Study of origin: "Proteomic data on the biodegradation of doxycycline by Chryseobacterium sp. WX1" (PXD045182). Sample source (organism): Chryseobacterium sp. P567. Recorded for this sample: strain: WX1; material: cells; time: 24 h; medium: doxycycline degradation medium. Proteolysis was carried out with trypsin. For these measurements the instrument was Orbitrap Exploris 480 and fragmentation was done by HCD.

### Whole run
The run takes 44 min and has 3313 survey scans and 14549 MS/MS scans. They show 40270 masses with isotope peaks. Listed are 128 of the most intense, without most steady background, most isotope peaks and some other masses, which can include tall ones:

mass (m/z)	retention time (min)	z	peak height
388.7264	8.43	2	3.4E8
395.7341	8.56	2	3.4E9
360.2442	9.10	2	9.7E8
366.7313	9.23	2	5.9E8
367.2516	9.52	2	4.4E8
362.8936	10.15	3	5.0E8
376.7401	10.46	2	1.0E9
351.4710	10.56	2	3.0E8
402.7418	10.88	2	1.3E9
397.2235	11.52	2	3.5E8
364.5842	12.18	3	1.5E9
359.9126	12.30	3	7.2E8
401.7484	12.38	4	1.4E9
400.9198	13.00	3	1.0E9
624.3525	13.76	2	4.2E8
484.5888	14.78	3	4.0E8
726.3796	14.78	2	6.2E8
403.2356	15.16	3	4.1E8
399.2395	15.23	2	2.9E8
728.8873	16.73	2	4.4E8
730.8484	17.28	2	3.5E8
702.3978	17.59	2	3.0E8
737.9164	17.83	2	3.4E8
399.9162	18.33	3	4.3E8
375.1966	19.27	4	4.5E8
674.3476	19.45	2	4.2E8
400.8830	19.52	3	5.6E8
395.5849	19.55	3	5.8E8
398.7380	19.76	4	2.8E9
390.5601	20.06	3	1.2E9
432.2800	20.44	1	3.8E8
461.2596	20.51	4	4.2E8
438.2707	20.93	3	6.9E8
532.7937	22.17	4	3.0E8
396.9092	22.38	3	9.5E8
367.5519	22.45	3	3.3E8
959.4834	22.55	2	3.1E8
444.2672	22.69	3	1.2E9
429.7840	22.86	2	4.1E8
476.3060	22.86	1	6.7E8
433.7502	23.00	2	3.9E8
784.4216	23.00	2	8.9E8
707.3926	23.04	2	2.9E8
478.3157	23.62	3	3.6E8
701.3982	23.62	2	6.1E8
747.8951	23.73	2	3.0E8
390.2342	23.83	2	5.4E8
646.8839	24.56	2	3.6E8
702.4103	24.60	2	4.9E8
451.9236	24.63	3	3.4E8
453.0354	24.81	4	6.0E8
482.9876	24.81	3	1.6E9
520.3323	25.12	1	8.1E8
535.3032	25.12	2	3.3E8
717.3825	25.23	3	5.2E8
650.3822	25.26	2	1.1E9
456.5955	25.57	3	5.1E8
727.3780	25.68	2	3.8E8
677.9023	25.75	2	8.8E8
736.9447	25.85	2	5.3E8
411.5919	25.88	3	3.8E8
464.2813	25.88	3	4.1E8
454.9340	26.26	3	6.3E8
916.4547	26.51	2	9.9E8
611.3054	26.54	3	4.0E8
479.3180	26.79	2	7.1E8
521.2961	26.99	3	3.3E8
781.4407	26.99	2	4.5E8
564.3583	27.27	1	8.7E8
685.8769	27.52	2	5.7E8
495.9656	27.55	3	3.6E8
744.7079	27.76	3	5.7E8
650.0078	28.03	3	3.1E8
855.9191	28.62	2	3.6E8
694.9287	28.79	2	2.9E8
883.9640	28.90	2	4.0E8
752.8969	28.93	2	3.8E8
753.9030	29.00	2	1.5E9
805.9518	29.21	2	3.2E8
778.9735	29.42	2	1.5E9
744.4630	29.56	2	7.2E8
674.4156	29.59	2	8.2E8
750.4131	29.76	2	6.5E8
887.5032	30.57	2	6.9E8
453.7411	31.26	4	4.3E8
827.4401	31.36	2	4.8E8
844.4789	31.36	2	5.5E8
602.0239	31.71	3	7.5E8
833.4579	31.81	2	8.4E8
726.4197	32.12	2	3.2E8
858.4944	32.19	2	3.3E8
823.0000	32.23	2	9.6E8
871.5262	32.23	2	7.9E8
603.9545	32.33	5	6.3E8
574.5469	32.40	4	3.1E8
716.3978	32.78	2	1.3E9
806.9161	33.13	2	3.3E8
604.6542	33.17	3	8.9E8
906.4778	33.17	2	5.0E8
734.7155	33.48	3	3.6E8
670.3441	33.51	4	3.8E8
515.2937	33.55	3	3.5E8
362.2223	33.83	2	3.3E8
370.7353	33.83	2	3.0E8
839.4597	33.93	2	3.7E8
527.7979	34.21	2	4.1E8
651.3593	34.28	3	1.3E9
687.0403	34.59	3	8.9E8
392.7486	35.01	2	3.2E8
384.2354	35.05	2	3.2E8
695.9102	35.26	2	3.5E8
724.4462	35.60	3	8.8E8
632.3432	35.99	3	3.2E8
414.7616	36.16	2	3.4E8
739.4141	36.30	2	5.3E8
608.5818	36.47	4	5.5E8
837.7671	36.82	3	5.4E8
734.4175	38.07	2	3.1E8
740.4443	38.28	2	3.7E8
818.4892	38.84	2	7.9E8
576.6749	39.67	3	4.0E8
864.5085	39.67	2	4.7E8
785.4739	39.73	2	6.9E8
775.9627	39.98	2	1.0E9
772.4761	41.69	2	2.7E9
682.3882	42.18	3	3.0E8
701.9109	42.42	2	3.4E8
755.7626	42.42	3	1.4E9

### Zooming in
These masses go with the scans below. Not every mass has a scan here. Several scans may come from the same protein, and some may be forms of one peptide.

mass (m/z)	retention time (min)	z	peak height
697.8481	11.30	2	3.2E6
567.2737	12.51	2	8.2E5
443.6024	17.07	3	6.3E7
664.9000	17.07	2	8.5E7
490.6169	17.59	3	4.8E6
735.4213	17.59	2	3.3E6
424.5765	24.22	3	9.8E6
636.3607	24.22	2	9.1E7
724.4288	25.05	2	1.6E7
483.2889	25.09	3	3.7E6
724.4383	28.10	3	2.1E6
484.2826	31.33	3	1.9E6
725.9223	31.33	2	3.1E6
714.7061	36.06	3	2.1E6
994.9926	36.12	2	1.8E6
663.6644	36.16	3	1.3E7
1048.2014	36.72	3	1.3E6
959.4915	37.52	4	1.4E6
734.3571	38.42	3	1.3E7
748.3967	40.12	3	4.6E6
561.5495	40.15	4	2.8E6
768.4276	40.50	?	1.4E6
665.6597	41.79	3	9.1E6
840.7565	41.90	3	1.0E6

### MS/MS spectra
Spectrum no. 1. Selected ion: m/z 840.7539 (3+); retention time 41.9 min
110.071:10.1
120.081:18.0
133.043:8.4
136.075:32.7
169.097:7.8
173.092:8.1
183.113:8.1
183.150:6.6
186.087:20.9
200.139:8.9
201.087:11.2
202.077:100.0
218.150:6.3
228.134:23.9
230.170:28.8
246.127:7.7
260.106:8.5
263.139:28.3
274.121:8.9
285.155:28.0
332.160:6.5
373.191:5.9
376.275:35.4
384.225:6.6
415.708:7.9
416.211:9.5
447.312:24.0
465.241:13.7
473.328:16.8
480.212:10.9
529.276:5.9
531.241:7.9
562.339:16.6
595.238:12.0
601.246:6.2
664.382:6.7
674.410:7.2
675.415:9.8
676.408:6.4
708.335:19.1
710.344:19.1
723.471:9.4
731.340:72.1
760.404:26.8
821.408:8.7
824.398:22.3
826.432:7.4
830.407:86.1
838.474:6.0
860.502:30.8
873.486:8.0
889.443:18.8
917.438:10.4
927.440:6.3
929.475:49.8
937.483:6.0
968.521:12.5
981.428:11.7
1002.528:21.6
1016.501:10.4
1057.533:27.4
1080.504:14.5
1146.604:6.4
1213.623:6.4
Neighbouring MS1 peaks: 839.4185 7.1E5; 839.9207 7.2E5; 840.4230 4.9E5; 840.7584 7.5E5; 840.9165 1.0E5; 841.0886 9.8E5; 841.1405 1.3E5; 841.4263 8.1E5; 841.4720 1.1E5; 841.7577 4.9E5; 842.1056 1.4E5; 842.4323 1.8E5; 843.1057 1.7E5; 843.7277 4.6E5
Best match: AEEGDVVQVGQVVC(+57.02)LIDM(+15.99)DAK(+229.16), 90%
From: Dihydrolipoyllysine-residue succinyltransferase component of 2-oxoglutarate dehydrogenase complex (odhB, A0A411DL09, Chryseobacterium indologenes)
Ion assignments: 133.043 -> C(cam) immonium | 173.092 -> a2 | 201.087 -> b2 | 230.170 -> whole tag | 376.275 -> y1 | 447.312 -> y2 | 562.339 -> y3 | 601.246 -> b6 | 760.404 -> y5-64 | 824.398 -> y5 | 873.486 -> y6-64 | 927.440 -> b9 | 937.483 -> y6 | 1146.604 -> y8-64

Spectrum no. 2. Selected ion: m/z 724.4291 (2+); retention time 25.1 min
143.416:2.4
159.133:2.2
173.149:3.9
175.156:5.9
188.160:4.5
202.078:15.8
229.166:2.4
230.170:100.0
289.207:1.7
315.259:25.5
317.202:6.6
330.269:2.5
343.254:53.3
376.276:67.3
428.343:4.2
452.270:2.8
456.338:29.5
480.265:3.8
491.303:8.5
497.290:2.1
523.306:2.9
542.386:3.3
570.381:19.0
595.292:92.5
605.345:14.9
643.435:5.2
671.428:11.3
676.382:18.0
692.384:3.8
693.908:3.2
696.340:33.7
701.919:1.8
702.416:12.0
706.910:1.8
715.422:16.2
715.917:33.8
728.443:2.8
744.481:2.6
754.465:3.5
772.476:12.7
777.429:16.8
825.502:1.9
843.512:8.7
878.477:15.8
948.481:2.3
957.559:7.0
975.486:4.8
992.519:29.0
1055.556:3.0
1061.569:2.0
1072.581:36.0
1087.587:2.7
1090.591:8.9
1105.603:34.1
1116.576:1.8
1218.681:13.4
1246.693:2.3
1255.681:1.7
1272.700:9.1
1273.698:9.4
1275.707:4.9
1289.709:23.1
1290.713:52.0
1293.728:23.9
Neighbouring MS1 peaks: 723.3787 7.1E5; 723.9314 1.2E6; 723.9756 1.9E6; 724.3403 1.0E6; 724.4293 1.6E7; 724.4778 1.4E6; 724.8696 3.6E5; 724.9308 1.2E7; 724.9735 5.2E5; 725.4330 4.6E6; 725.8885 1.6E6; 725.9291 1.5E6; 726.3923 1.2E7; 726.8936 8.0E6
Best match: (+229.16)-LLNTTANDK(+229.16), 99%
From: 1,4-alpha-glucan branching protein (AOB46_20695, A0A0N0ZUE2, Chryseobacterium indologenes)
Ion assignments: 230.170 -> whole tag | 315.259 -> a1 | 343.254 -> b1 | 376.276 -> y1 | 428.343 -> a2 | 456.338 -> b2 | 491.303 -> y2 | 542.386 -> a3 | 570.381 -> b3 | 605.345 -> y3 | 643.435 -> a4 | 671.428 -> b4 | 676.382 -> y4 | 715.422 -> precursor-18(2+) | 715.917 -> precursor-17(2+) | 744.481 -> a5 | 754.465 -> b5-18 | 772.476 -> b5 | 777.429 -> y5 | 825.502 -> b6-18 | 843.512 -> b6 | 878.477 -> y6 | 957.559 -> b7 | 975.486 -> y7-17 | 992.519 -> y7 | 1055.556 -> b8-17 | 1072.581 -> b8 | 1087.587 -> y8-18 | 1105.603 -> y8

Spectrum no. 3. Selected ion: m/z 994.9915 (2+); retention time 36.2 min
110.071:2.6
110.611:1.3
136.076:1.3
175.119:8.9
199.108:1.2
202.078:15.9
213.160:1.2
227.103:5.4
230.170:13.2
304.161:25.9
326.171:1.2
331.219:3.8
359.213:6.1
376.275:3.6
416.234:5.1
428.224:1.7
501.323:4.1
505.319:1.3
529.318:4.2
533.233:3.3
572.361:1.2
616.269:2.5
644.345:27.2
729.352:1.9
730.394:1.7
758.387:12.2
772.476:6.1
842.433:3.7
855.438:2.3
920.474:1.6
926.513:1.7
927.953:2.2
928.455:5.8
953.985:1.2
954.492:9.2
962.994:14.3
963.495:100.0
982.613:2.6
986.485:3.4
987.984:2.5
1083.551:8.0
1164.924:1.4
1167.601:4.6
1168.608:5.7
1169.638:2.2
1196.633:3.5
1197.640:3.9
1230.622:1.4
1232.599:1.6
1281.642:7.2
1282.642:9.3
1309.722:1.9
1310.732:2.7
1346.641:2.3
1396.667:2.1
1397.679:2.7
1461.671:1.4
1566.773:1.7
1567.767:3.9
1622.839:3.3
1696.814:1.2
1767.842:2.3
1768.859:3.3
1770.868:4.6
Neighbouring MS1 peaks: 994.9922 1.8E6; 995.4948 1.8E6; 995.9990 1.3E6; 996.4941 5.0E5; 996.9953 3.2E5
Best match: (+229.16)-EGIDNPVEILM(+15.99)GGDER, 99%
From: Dihydrolipoyllysine-residue succinyltransferase component of 2-oxoglutarate dehydrogenase complex (odhB, A0A411DL09, Chryseobacterium indologenes)
Ion assignments: 175.119 -> y1 | 230.170 -> whole tag | 304.161 -> y2 | 326.171 -> internal PVE | 331.219 -> a1 | 359.213 -> b1 | 416.234 -> b2 | 501.323 -> a3 | 529.318 -> b3 | 533.233 -> y5 | 616.269 -> y6-64 | 644.345 -> b4 | 729.352 -> y7-64 | 730.394 -> a5 | 758.387 -> b5 | 842.433 -> y8-64 | 855.438 -> b6 | 962.994 -> precursor-64(2+) | 986.485 -> precursor-17(2+) | 1083.551 -> b8 | 1167.601 -> y11-64 | 1168.608 -> y11-64 iso1 | 1196.633 -> b9 | 1197.640 -> b9 iso1 | 1281.642 -> y12-64 | 1282.642 -> y12-64 iso1 | 1309.722 -> b10 | 1310.732 -> b10 iso1 | 1396.667 -> y13-64 | 1397.679 -> y13-64 iso1 | 1566.773 -> y15-64

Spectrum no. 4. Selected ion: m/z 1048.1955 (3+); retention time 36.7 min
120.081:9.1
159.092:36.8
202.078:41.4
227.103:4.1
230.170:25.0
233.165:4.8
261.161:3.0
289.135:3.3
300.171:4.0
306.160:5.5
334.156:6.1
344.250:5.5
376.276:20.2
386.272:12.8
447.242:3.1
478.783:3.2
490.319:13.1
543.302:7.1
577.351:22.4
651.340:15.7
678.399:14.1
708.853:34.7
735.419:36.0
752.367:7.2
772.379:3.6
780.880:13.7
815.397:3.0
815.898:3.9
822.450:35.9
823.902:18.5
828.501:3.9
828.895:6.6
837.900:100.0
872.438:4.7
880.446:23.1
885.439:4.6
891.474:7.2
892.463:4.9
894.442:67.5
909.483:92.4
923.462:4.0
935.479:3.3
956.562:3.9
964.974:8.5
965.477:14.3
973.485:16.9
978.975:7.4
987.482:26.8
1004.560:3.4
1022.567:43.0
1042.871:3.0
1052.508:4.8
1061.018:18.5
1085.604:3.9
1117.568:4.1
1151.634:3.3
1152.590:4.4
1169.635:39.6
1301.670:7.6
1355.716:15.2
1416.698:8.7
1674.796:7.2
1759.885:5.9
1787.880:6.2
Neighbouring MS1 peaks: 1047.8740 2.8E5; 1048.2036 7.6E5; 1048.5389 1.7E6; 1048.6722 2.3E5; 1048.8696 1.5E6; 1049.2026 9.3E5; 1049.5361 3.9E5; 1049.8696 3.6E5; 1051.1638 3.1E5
Best match: (+229.16)-RPMTLQETDDSGNLWFISSGTSNK(+229.16), 99%
From: General stress protein (EU348_10695, A0A411DMW6, Chryseobacterium indologenes)
Ion assignments: 120.081 -> F immonium | 159.092 -> W immonium | 230.170 -> whole tag | 233.165 -> internal FI-28 | 261.161 -> internal FI | 300.171 -> internal LW | 306.160 -> internal WF-28 | 334.156 -> internal WF | 376.276 -> y1 | 386.272 -> b1 | 447.242 -> internal LWF | 478.783 -> b6(2+) | 490.319 -> y2 | 543.302 -> b7(2+) | 577.351 -> y3 | 651.340 -> b9(2+) | 678.399 -> y4 | 708.853 -> b10(2+) | 735.419 -> y5 | 752.367 -> b11(2+) | 780.880 -> b12(2+) | 822.450 -> y6 | 828.501 -> b5 | 828.895 -> b13-18(2+) | 837.900 -> b13(2+) | 885.439 -> b14-18(2+) | 891.474 -> y7-18 | 892.463 -> y7-17 | 894.442 -> b14(2+) | 909.483 -> y7 | 956.562 -> b6 | 978.975 -> y16(2+) | 987.482 -> b15(2+) | 1004.560 -> y8-18 | 1022.567 -> y8 | 1052.508 -> b16-17(2+) | 1061.018 -> b16(2+) | 1085.604 -> b7 | 1117.568 -> b17(2+) | 1151.634 -> y9-18 | 1169.635 -> y9 | 1301.670 -> b9 | 1355.716 -> y10 | 1416.698 -> b10 | 1674.796 -> b13 | 1759.885 -> a14 | 1787.880 -> b14

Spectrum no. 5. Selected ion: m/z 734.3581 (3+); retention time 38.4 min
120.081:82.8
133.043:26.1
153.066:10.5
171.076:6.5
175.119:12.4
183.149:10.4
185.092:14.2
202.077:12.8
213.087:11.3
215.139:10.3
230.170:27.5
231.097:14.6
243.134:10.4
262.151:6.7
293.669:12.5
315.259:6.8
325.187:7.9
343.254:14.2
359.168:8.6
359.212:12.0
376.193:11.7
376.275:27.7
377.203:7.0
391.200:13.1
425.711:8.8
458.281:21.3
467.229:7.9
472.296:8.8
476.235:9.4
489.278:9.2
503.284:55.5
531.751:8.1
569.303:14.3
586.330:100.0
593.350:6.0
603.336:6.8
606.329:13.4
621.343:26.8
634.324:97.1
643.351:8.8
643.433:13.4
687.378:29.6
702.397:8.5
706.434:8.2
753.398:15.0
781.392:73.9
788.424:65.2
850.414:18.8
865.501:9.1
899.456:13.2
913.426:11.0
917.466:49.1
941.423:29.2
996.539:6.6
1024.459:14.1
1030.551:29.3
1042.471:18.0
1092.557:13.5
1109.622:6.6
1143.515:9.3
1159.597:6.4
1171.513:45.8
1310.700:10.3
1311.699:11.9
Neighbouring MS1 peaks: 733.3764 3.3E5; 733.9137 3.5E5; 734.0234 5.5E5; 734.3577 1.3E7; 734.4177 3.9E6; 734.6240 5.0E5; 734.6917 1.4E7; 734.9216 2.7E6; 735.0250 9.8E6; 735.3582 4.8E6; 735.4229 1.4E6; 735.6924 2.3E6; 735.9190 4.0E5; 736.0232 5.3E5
Best match: (+229.16)-IC(+57.02)MFC(+57.02)TELETTPINSR, 99%
From: General stress protein (EU348_10695, A0A411DMW6, Chryseobacterium indologenes)
Ion assignments: 120.081 -> F immonium | 133.043 -> C(cam) immonium | 175.119 -> y1 | 213.087 -> internal TE-18 | 215.139 -> internal EL-28 | 230.170 -> whole tag | 231.097 -> internal TE | 243.134 -> internal EL | 262.151 -> y2 | 293.669 -> y5(2+) | 315.259 -> a1 | 325.187 -> internal PIN | 343.254 -> b1 | 359.168 -> y3-17 | 376.193 -> y3 | 489.278 -> y4 | 503.284 -> b2 | 569.303 -> y5-17 | 586.330 -> y5 | 606.329 -> a3 | 634.324 -> b3 | 687.378 -> y6 | 753.398 -> a4 | 781.392 -> b4 | 788.424 -> y7 | 899.456 -> y8-18 | 913.426 -> a5 | 917.466 -> y8 | 941.423 -> b5 | 1024.459 -> b6-18 | 1030.551 -> y9 | 1042.471 -> b6 | 1143.515 -> a7 | 1159.597 -> y10 | 1171.513 -> b7

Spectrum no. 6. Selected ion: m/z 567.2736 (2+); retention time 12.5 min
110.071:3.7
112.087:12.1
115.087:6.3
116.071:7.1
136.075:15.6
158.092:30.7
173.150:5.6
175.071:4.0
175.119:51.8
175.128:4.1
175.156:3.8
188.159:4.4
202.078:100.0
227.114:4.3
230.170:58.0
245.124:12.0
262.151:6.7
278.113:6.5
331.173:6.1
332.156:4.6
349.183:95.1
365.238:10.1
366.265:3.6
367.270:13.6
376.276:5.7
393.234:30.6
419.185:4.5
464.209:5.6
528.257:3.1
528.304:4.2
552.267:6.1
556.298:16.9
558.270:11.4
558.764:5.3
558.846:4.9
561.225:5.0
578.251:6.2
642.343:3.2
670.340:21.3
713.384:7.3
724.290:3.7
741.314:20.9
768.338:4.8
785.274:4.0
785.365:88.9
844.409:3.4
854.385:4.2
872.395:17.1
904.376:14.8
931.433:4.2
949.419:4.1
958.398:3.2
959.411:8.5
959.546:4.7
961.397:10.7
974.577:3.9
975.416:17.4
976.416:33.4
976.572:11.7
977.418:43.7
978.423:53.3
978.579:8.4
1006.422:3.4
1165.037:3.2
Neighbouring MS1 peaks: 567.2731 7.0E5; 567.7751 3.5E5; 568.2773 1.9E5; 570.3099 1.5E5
Best match: (+229.16)-YYNDSSR, 98%
From: SMUG2 DNA glycosylase family protein (EU348_20110, A0A411DSL1, Chryseobacterium indologenes)
Ion assignments: 112.087 -> R-17 immonium | 136.075 -> Y immonium | 158.092 -> y1-17 | 175.071 -> internal SS | 175.119 -> y1 | 230.170 -> whole tag | 245.124 -> y2-17 | 262.151 -> y2 | 278.113 -> internal YN | 331.173 -> y3-18 | 332.156 -> y3-17 | 349.183 -> y3 | 365.238 -> a1 | 393.234 -> b1 | 464.209 -> y4 | 528.304 -> a2 | 556.298 -> b2 | 558.270 -> precursor-18(2+) | 558.764 -> precursor-17(2+) | 561.225 -> y5-17 | 578.251 -> y5 | 642.343 -> a3 | 670.340 -> b3 | 724.290 -> y6-17 | 741.314 -> y6 | 768.338 -> b4-17 | 785.365 -> b4 | 844.409 -> a5 | 854.385 -> b5-18 | 872.395 -> b5

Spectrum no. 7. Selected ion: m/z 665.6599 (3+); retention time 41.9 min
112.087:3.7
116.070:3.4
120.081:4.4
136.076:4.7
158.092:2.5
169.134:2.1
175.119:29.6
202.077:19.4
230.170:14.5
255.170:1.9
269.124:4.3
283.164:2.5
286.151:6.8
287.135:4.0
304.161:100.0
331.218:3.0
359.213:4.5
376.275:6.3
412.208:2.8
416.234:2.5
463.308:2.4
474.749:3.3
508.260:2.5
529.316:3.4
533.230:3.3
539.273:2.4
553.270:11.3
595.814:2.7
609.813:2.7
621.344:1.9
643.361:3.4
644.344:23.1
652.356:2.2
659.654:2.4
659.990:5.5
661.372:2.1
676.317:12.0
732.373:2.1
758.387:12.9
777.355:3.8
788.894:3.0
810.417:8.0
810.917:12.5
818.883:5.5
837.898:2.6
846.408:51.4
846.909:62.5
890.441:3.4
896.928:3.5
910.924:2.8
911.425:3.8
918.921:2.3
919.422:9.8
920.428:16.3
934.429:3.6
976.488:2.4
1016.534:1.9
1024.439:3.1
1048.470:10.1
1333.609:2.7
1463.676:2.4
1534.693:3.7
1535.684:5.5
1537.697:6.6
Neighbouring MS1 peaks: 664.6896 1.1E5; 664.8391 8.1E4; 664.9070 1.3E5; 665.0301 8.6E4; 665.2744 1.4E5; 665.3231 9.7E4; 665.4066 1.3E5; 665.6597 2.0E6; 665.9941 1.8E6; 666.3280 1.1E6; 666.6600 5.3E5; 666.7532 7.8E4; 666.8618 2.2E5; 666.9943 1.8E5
Best match: no confident match

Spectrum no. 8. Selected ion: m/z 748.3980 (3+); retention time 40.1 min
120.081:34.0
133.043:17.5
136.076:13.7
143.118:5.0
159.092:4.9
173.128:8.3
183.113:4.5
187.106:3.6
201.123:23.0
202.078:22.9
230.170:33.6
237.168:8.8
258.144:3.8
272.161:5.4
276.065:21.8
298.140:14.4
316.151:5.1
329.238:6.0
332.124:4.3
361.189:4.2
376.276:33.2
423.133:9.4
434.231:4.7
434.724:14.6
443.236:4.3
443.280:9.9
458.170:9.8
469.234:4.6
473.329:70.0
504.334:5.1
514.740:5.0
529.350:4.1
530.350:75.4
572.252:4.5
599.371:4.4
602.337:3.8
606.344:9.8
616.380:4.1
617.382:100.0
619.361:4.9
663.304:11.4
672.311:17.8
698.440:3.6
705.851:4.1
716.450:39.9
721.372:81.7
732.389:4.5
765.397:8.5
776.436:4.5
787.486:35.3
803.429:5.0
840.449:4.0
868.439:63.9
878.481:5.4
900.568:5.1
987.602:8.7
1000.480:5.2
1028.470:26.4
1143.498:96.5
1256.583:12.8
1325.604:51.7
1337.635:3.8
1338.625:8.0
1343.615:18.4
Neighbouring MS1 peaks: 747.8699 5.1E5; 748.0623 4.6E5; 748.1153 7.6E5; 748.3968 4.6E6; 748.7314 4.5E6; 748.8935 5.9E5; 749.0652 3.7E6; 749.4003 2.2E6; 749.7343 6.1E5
Best match: (+229.16)-VNYDFC(+57.02)DISIAVSGPK(+229.16), 99%
From: Dihydrolipoyllysine-residue succinyltransferase component of 2-oxoglutarate dehydrogenase complex (odhB, A0A411DL09, Chryseobacterium indologenes)
Ion assignments: 120.081 -> F immonium | 133.043 -> C(cam) immonium | 136.076 -> Y immonium | 173.128 -> internal IS-28 | 183.113 -> internal IS-18 | 187.106 -> internal VS | 201.123 -> internal IS | 230.170 -> whole tag | 237.168 -> y2(2+) | 258.144 -> internal AVS | 272.161 -> internal SIA | 276.065 -> internal C(+57.02)D | 298.140 -> internal DIS-18 | 316.151 -> internal DIS | 329.238 -> b1 | 376.276 -> y1 | 423.133 -> internal DFC(+57.02) | 443.280 -> b2 | 473.329 -> y2 | 530.350 -> y3 | 599.371 -> y4-18 | 606.344 -> b3 | 617.382 -> y4 | 698.440 -> y5-18 | 716.450 -> y5 | 721.372 -> b4 | 787.486 -> y6 | 840.449 -> a5 | 868.439 -> b5 | 900.568 -> y7 | 987.602 -> y8 | 1000.480 -> a6 | 1028.470 -> b6 | 1143.498 -> b7 | 1256.583 -> b8 | 1325.604 -> b9-18 | 1343.615 -> b9

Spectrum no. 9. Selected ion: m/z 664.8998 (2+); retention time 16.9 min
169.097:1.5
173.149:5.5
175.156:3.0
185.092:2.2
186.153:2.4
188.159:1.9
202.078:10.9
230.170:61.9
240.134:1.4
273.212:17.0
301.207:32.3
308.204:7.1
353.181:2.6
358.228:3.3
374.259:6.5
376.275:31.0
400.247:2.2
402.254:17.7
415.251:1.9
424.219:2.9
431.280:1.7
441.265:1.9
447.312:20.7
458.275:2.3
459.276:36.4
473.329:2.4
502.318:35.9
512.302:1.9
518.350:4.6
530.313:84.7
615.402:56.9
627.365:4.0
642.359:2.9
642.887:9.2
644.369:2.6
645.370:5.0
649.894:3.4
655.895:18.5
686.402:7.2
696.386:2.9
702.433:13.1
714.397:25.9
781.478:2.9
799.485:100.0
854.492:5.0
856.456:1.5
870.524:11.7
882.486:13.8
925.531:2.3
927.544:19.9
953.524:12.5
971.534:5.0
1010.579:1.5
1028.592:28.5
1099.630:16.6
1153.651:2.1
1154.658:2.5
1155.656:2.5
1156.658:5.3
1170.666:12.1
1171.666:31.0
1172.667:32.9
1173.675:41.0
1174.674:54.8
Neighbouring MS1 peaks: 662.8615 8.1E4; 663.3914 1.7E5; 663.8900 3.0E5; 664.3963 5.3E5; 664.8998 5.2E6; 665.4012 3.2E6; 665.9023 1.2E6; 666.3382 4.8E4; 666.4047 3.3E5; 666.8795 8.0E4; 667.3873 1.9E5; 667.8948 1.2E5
Best match: (+229.16)-ATGAPSPAAK(+229.16), 99%
From: Dihydrolipoyllysine-residue succinyltransferase component of 2-oxoglutarate dehydrogenase complex (odhB, A0A411DL09, Chryseobacterium indologenes)
Ion assignments: 169.097 -> internal AP | 185.092 -> internal PS | 230.170 -> whole tag | 240.134 -> internal PAA | 273.212 -> a1 | 301.207 -> b1 | 353.181 -> internal APSP | 374.259 -> a2 | 376.275 -> y1 | 400.247 -> y6(2+) | 402.254 -> b2 | 424.219 -> internal PSPAA | 431.280 -> a3 | 441.265 -> b3-18 | 447.312 -> y2 | 459.276 -> b3 | 502.318 -> a4 | 512.302 -> b4-18 | 518.350 -> y3 | 530.313 -> b4 | 615.402 -> y4 | 627.365 -> b5 | 655.895 -> precursor-18(2+) | 686.402 -> a6 | 696.386 -> b6-18 | 702.433 -> y5 | 714.397 -> b6 | 781.478 -> y6-18 | 799.485 -> y6 | 854.492 -> a8 | 870.524 -> y7 | 882.486 -> b8 | 925.531 -> a9 | 927.544 -> y8 | 953.524 -> b9 | 1010.579 -> y9-18 | 1028.592 -> y9

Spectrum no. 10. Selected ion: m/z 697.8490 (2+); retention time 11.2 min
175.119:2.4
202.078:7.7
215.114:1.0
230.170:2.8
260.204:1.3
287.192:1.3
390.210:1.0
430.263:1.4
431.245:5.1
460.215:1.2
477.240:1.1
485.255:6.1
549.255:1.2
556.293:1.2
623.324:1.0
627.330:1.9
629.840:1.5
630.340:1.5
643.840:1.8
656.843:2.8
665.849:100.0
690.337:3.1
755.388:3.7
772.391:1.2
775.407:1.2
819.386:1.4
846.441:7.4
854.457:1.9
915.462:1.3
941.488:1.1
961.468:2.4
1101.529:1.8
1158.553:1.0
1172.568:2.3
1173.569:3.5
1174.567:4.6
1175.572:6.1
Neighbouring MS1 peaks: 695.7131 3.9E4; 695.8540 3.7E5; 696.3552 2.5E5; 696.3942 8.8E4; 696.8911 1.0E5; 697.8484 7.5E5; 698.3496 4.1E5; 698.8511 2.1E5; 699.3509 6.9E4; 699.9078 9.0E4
Best match: (+229.16)-GM(+15.99)DAAQVSGTGR, 90%
From: Dihydrolipoyllysine-residue succinyltransferase component of 2-oxoglutarate dehydrogenase complex (odhB, A0A411DL09, Chryseobacterium indologenes)
Ion assignments: 175.119 -> y1 | 215.114 -> y2-17 | 230.170 -> whole tag | 287.192 -> b1 | 390.210 -> y4 | 460.215 -> y5-17 | 477.240 -> y5 | 485.255 -> b3-64 | 549.255 -> b3 | 556.293 -> b4-64 | 627.330 -> b5-64 | 665.849 -> precursor-64(2+) | 755.388 -> b6-64 | 775.407 -> y8 | 819.386 -> b6 | 846.441 -> y9 | 854.457 -> b7-64 | 941.488 -> b8-64 | 961.468 -> y10

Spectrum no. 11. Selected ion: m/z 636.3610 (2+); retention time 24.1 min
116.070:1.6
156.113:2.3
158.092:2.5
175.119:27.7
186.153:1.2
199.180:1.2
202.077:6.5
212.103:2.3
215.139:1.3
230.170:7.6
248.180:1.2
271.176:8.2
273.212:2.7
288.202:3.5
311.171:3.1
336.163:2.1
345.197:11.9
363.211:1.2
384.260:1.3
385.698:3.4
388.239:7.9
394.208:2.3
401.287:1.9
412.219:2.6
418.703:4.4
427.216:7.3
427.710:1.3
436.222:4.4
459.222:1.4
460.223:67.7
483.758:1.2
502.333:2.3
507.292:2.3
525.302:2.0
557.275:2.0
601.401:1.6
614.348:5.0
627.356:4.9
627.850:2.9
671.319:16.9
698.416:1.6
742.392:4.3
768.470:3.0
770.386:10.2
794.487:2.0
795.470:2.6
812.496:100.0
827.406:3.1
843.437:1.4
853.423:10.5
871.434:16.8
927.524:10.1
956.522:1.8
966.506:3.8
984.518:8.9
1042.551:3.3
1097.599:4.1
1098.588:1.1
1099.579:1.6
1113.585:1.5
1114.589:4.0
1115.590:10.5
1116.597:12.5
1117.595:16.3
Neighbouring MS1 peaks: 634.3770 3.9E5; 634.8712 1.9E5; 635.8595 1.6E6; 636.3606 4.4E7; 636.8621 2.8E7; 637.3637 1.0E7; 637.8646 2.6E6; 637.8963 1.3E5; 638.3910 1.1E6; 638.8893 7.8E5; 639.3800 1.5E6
Best match: (+229.16)-DDPNVTIIR, 99%
From: General stress protein (EU348_10695, A0A411DMW6, Chryseobacterium indologenes)
Ion assignments: 158.092 -> y1-17 | 175.119 -> y1 | 212.103 -> internal PN | 215.139 -> internal TI | 230.170 -> whole tag | 271.176 -> y2-17 | 288.202 -> y2 | 311.171 -> internal PNV | 345.197 -> b1 | 384.260 -> y3-17 | 401.287 -> y3 | 412.219 -> internal PNVT | 460.223 -> b2 | 502.333 -> y4 | 525.302 -> internal PNVTI | 557.275 -> b3 | 601.401 -> y5 | 627.356 -> precursor-18(2+) | 627.850 -> precursor-17(2+) | 671.319 -> b4 | 698.416 -> y6-17 | 742.392 -> a5 | 770.386 -> b5 | 794.487 -> y7-18 | 795.470 -> y7-17 | 812.496 -> y7 | 843.437 -> a6 | 853.423 -> b6-18 | 871.434 -> b6 | 927.524 -> y8 | 956.522 -> a7 | 966.506 -> b7-18 | 984.518 -> b7 | 1097.599 -> b8

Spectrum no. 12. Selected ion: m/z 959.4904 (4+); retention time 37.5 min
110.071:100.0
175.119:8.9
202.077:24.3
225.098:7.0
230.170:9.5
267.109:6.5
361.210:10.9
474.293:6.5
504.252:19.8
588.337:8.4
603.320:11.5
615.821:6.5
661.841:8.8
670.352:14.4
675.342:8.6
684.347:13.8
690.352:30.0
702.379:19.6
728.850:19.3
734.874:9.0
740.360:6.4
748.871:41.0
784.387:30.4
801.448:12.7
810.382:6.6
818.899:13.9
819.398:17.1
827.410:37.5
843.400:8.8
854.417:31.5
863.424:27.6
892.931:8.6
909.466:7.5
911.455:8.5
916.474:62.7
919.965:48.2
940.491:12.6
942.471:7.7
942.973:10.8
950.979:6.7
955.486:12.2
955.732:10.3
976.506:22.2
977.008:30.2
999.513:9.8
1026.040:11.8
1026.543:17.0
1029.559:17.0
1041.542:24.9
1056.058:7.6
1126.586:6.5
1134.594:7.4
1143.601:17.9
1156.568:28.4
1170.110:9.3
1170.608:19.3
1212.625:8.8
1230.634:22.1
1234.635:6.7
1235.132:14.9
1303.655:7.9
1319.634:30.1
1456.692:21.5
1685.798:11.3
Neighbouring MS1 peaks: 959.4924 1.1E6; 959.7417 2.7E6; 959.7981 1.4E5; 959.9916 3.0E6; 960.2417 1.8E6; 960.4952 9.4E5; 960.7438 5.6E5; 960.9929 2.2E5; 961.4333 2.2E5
Best match: (+229.16)-MLNNVDINSHEASALIVVTQHYDTLHSVGASNR, 99%
From: SPFH domain-containing protein (EU348_08220, A0A411DLC5, Chryseobacterium indologenes)
Ion assignments: 110.071 -> H immonium | 175.119 -> y1 | 225.098 -> internal SH | 230.170 -> whole tag | 267.109 -> internal HE | 361.210 -> b1 | 474.293 -> b2 | 504.252 -> y5 | 588.337 -> b3 | 603.320 -> y6 | 675.342 -> b10-18(2+) | 684.347 -> b10(2+) | 690.352 -> y7 | 702.379 -> b4 | 728.850 -> y13(2+) | 740.360 -> b11-17(2+) | 748.871 -> b11(2+) | 784.387 -> b12(2+) | 801.448 -> b5 | 810.382 -> y8-17 | 818.899 -> b13-18(2+) | 819.398 -> b13-17(2+) | 827.410 -> y8 | 843.400 -> y15(2+) | 854.417 -> b14-18(2+) | 863.424 -> b14(2+) | 892.931 -> y16(2+) | 911.455 -> b15-17(2+) | 916.474 -> b6 | 919.965 -> b15(2+) | 940.491 -> y9 | 942.471 -> y17(2+) | 942.973 -> y17(2+) iso1 | 976.506 -> b16(2+) | 977.008 -> b16(2+) iso1 | 1026.040 -> b17(2+) | 1026.543 -> b17(2+) iso1 | 1029.559 -> b7 | 1041.542 -> y10 | 1134.594 -> y21(2+) | 1143.601 -> b8 | 1156.568 -> y11 | 1170.110 -> y22(2+) | 1170.608 -> y22(2+) iso1 | 1212.625 -> b9-18 | 1230.634 -> b9 | 1234.635 -> y23(2+) | 1235.132 -> y23(2+) iso1 | 1319.634 -> y12 | 1456.692 -> y13 | 1685.798 -> y15

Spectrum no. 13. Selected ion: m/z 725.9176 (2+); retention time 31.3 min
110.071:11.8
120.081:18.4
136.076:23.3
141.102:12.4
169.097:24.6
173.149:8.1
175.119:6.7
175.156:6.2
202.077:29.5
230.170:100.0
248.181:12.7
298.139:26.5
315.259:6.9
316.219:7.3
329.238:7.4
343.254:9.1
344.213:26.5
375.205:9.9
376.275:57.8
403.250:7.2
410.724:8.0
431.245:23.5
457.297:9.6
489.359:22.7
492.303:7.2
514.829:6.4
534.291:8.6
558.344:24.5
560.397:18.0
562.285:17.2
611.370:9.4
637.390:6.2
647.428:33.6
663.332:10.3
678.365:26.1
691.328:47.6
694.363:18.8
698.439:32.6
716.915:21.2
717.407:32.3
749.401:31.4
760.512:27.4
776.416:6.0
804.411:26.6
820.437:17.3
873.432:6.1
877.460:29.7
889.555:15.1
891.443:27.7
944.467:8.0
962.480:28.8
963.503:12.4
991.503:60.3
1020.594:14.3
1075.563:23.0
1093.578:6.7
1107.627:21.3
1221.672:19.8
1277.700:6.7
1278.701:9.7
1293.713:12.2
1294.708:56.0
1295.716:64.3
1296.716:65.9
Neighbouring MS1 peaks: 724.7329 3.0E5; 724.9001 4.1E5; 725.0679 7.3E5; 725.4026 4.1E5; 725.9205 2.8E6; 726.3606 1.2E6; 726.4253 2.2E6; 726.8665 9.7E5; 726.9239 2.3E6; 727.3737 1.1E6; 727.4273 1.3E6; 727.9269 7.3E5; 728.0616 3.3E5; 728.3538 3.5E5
Best match: (+229.16)-NSMELSALK(+229.16), 99%
From: 30S ribosomal protein S16 (EG352_13475, A0AAD1DVD6, Chryseobacterium indologenes)
Ion assignments: 230.170 -> whole tag | 316.219 -> a1 | 344.213 -> b1 | 376.275 -> y1 | 403.250 -> a2 | 431.245 -> b2 | 489.359 -> y2 | 534.291 -> a3 | 560.397 -> y3 | 562.285 -> b3 | 647.428 -> y4 | 663.332 -> a4 | 691.328 -> b4 | 716.915 -> precursor-18(2+) | 717.407 -> precursor-17(2+) | 760.512 -> y5 | 776.416 -> a5 | 804.411 -> b5 | 873.432 -> b6-18 | 889.555 -> y6 | 891.443 -> b6 | 944.467 -> b7-18 | 962.480 -> b7 | 1020.594 -> y7 | 1075.563 -> b8 | 1107.627 -> y8

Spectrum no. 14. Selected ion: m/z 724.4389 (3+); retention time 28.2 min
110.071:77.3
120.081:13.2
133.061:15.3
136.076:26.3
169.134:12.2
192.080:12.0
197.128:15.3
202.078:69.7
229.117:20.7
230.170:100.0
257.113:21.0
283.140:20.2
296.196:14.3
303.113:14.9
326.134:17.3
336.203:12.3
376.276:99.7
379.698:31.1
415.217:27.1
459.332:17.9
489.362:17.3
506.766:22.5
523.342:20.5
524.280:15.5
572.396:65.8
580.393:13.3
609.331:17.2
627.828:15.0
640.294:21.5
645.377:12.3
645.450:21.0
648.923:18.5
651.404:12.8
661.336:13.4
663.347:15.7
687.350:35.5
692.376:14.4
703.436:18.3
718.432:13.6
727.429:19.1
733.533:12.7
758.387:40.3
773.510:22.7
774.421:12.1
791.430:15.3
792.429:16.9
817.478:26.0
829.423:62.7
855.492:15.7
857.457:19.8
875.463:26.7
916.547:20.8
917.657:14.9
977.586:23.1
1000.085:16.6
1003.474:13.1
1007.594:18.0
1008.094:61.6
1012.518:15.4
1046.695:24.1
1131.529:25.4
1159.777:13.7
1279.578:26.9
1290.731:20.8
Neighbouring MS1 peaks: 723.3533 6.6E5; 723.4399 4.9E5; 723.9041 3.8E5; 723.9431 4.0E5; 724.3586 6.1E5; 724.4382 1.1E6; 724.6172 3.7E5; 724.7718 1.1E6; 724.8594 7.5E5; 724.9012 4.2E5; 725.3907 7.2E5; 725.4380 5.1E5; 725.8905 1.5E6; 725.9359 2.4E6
Best match: (+229.16)-STENLTHLEAIK(+229.16)K(+229.16), 99%
From: General stress protein (EU348_10695, A0A411DMW6, Chryseobacterium indologenes)
Ion assignments: 110.071 -> H immonium | 230.170 -> whole tag | 376.276 -> y1 | 459.332 -> y4(2+) | 506.766 -> b7(2+) | 580.393 -> y6(2+) | 627.828 -> b9(2+) | 648.923 -> y7(2+) | 661.336 -> b4 | 663.347 -> b10(2+) | 718.432 -> precursor-18(3+) | 733.533 -> y2 | 774.421 -> b5 | 857.457 -> b6-18 | 875.463 -> b6 | 917.657 -> y4 | 1012.518 -> b7 | 1046.695 -> y5 | 1159.777 -> y6

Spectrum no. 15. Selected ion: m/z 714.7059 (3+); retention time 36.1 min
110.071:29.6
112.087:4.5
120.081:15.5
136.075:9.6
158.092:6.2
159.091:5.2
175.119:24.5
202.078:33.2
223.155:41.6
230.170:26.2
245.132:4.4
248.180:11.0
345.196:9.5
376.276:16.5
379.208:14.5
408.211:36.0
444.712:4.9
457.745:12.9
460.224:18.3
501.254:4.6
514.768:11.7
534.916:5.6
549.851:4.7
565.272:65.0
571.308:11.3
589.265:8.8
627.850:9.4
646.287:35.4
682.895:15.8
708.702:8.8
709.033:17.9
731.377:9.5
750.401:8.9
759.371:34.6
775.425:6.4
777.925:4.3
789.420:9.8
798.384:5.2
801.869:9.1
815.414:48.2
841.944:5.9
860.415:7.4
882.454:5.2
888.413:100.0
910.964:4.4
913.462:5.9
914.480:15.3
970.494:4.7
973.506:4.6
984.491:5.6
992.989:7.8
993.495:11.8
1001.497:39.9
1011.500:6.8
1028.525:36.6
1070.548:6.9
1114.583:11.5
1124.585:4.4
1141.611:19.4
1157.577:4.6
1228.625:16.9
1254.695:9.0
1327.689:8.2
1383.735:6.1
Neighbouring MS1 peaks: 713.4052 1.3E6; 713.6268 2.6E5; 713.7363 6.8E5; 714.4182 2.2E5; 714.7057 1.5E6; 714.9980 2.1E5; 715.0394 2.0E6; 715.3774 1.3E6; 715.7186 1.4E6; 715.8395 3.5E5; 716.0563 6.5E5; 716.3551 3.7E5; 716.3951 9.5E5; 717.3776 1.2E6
Best match: (+229.16)-DDEGLEIINVHGEGFRL, 99%
From: DNA-binding response regulator (AOB46_08200, A0A0N0ZXA0, Chryseobacterium indologenes)
Ion assignments: 110.071 -> H immonium | 112.087 -> R-17 immonium | 120.081 -> F immonium | 230.170 -> whole tag | 345.196 -> b1 | 408.211 -> y7(2+) | 457.745 -> y8(2+) | 460.224 -> b2 | 514.768 -> y9(2+) | 571.308 -> y10(2+) | 589.265 -> b3 | 627.850 -> y11(2+) | 646.287 -> b4 | 708.702 -> precursor-18(3+) | 709.033 -> precursor-17(3+) | 731.377 -> a5 | 759.371 -> b5 | 798.384 -> y7-17 | 815.414 -> y7 | 841.944 -> y15(2+) | 860.415 -> a6 | 888.413 -> b6 | 914.480 -> y8 | 973.506 -> a7 | 1001.497 -> b7 | 1011.500 -> y9-17 | 1028.525 -> y9 | 1114.583 -> b8 | 1124.585 -> y10-17 | 1141.611 -> y10 | 1228.625 -> b9 | 1254.695 -> y11 | 1327.689 -> b10 | 1383.735 -> y12

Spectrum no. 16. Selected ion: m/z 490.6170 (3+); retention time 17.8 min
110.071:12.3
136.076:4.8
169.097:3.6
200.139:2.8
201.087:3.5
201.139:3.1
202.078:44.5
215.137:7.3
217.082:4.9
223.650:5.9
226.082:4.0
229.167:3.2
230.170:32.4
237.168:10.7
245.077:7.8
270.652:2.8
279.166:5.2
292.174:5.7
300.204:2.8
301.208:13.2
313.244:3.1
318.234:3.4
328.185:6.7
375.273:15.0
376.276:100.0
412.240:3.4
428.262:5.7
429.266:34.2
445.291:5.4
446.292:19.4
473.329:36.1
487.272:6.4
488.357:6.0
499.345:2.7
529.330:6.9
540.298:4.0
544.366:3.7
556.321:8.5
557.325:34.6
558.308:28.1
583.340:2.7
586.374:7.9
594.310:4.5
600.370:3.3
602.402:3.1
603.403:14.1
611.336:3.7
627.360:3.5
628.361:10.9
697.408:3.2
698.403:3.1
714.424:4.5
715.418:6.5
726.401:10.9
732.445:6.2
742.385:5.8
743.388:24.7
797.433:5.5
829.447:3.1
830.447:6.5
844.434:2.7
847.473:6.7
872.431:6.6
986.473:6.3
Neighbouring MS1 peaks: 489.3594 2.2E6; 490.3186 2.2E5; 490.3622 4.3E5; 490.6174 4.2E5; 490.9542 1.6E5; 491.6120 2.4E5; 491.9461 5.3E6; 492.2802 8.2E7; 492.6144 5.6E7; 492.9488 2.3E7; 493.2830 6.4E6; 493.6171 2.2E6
Best match: (+229.16)-EGAAPAAEAPK(+229.16), 99%
From: Dihydrolipoyllysine-residue succinyltransferase component of 2-oxoglutarate dehydrogenase complex (odhB, A0A411DL09, Chryseobacterium indologenes)
Ion assignments: 230.170 -> whole tag | 237.168 -> y2(2+) | 376.276 -> y1 | 473.329 -> y2 | 487.272 -> b3 | 540.298 -> b4-18 | 544.366 -> y3 | 556.321 -> y10(2+) | 558.308 -> b4 | 698.403 -> a6 | 726.401 -> b6 | 797.433 -> b7

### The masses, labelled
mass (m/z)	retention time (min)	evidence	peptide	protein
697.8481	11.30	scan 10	(+229.16)-GM(+15.99)DAAQVSGTGR	odhB
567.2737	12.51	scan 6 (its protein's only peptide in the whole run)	(+229.16)-YYNDSSR	SMUG2 DNA glycosylase family protein (A0A411DSL1) (rests on one peptide)
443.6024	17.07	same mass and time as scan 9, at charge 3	(+229.16)-ATGAPSPAAK(+229.16)	odhB
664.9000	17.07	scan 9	(+229.16)-ATGAPSPAAK(+229.16)	odhB
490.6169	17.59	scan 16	(+229.16)-EGAAPAAEAPK(+229.16)	odhB
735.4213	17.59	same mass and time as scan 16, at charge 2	(+229.16)-EGAAPAAEAPK(+229.16)	odhB
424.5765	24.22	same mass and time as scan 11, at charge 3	(+229.16)-DDPNVTIIR	General stress protein (A0A411DMW6)
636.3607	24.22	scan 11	(+229.16)-DDPNVTIIR	General stress protein (A0A411DMW6)
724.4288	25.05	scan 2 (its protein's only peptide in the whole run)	(+229.16)-LLNTTANDK(+229.16)	1,4-alpha-glucan branching protein (A0A0N0ZUE2) (rests on one peptide)
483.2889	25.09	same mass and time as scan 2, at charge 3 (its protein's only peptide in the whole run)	(+229.16)-LLNTTANDK(+229.16)	1,4-alpha-glucan branching protein (A0A0N0ZUE2) (rests on one peptide)
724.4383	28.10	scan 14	(+229.16)-STENLTHLEAIK(+229.16)K(+229.16)	General stress protein (A0A411DMW6)
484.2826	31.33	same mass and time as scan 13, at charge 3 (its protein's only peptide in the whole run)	(+229.16)-NSMELSALK(+229.16)	30S ribosomal protein S16 (A0AAD1DVD6) (rests on one peptide)
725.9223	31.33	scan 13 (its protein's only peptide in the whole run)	(+229.16)-NSMELSALK(+229.16)	30S ribosomal protein S16 (A0AAD1DVD6) (rests on one peptide)
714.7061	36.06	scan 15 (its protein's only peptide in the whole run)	(+229.16)-DDEGLEIINVHGEGFRL	DNA-binding response regulator (A0A0N0ZXA0) (rests on one peptide)
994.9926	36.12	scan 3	(+229.16)-EGIDNPVEILM(+15.99)GGDER	odhB
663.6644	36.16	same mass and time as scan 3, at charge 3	(+229.16)-EGIDNPVEILM(+15.99)GGDER	odhB
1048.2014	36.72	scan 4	(+229.16)-RPMTLQETDDSGNLWFISSGTSNK(+229.16)	General stress protein (A0A411DMW6)
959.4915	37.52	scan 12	(+229.16)-MLNNVDINSHEASALIVVTQHYDTLHSVGASNR	SPFH domain-containing protein (A0A411DLC5)
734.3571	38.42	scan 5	(+229.16)-IC(+57.02)MFC(+57.02)TELETTPINSR	General stress protein (A0A411DMW6)
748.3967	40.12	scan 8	(+229.16)-VNYDFC(+57.02)DISIAVSGPK(+229.16)	odhB
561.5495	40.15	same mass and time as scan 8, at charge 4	(+229.16)-VNYDFC(+57.02)DISIAVSGPK(+229.16)	odhB
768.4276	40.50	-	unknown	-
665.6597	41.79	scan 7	unknown	-
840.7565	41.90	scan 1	AEEGDVVQVGQVVC(+57.02)LIDM(+15.99)DAK(+229.16)	odhB

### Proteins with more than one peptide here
- Scans 1, 3, 8, 9, 10 and 16: 6 peptides of Dihydrolipoyllysine-residue succinyltransferase component of 2-oxoglutarate dehydrogenase complex (odhB, A0A411DL09, Chryseobacterium indologenes). These scans cover residues 61-81, 84-94, 123-132, 139-150, 266-281 and 397-412 of its 417 residues.
- Scans 4, 5, 11 and 14: 4 peptides of General stress protein (EU348_10695, A0A411DMW6, Chryseobacterium indologenes). These scans cover residues 2-14, 24-62 and 116-124 of its 168 residues.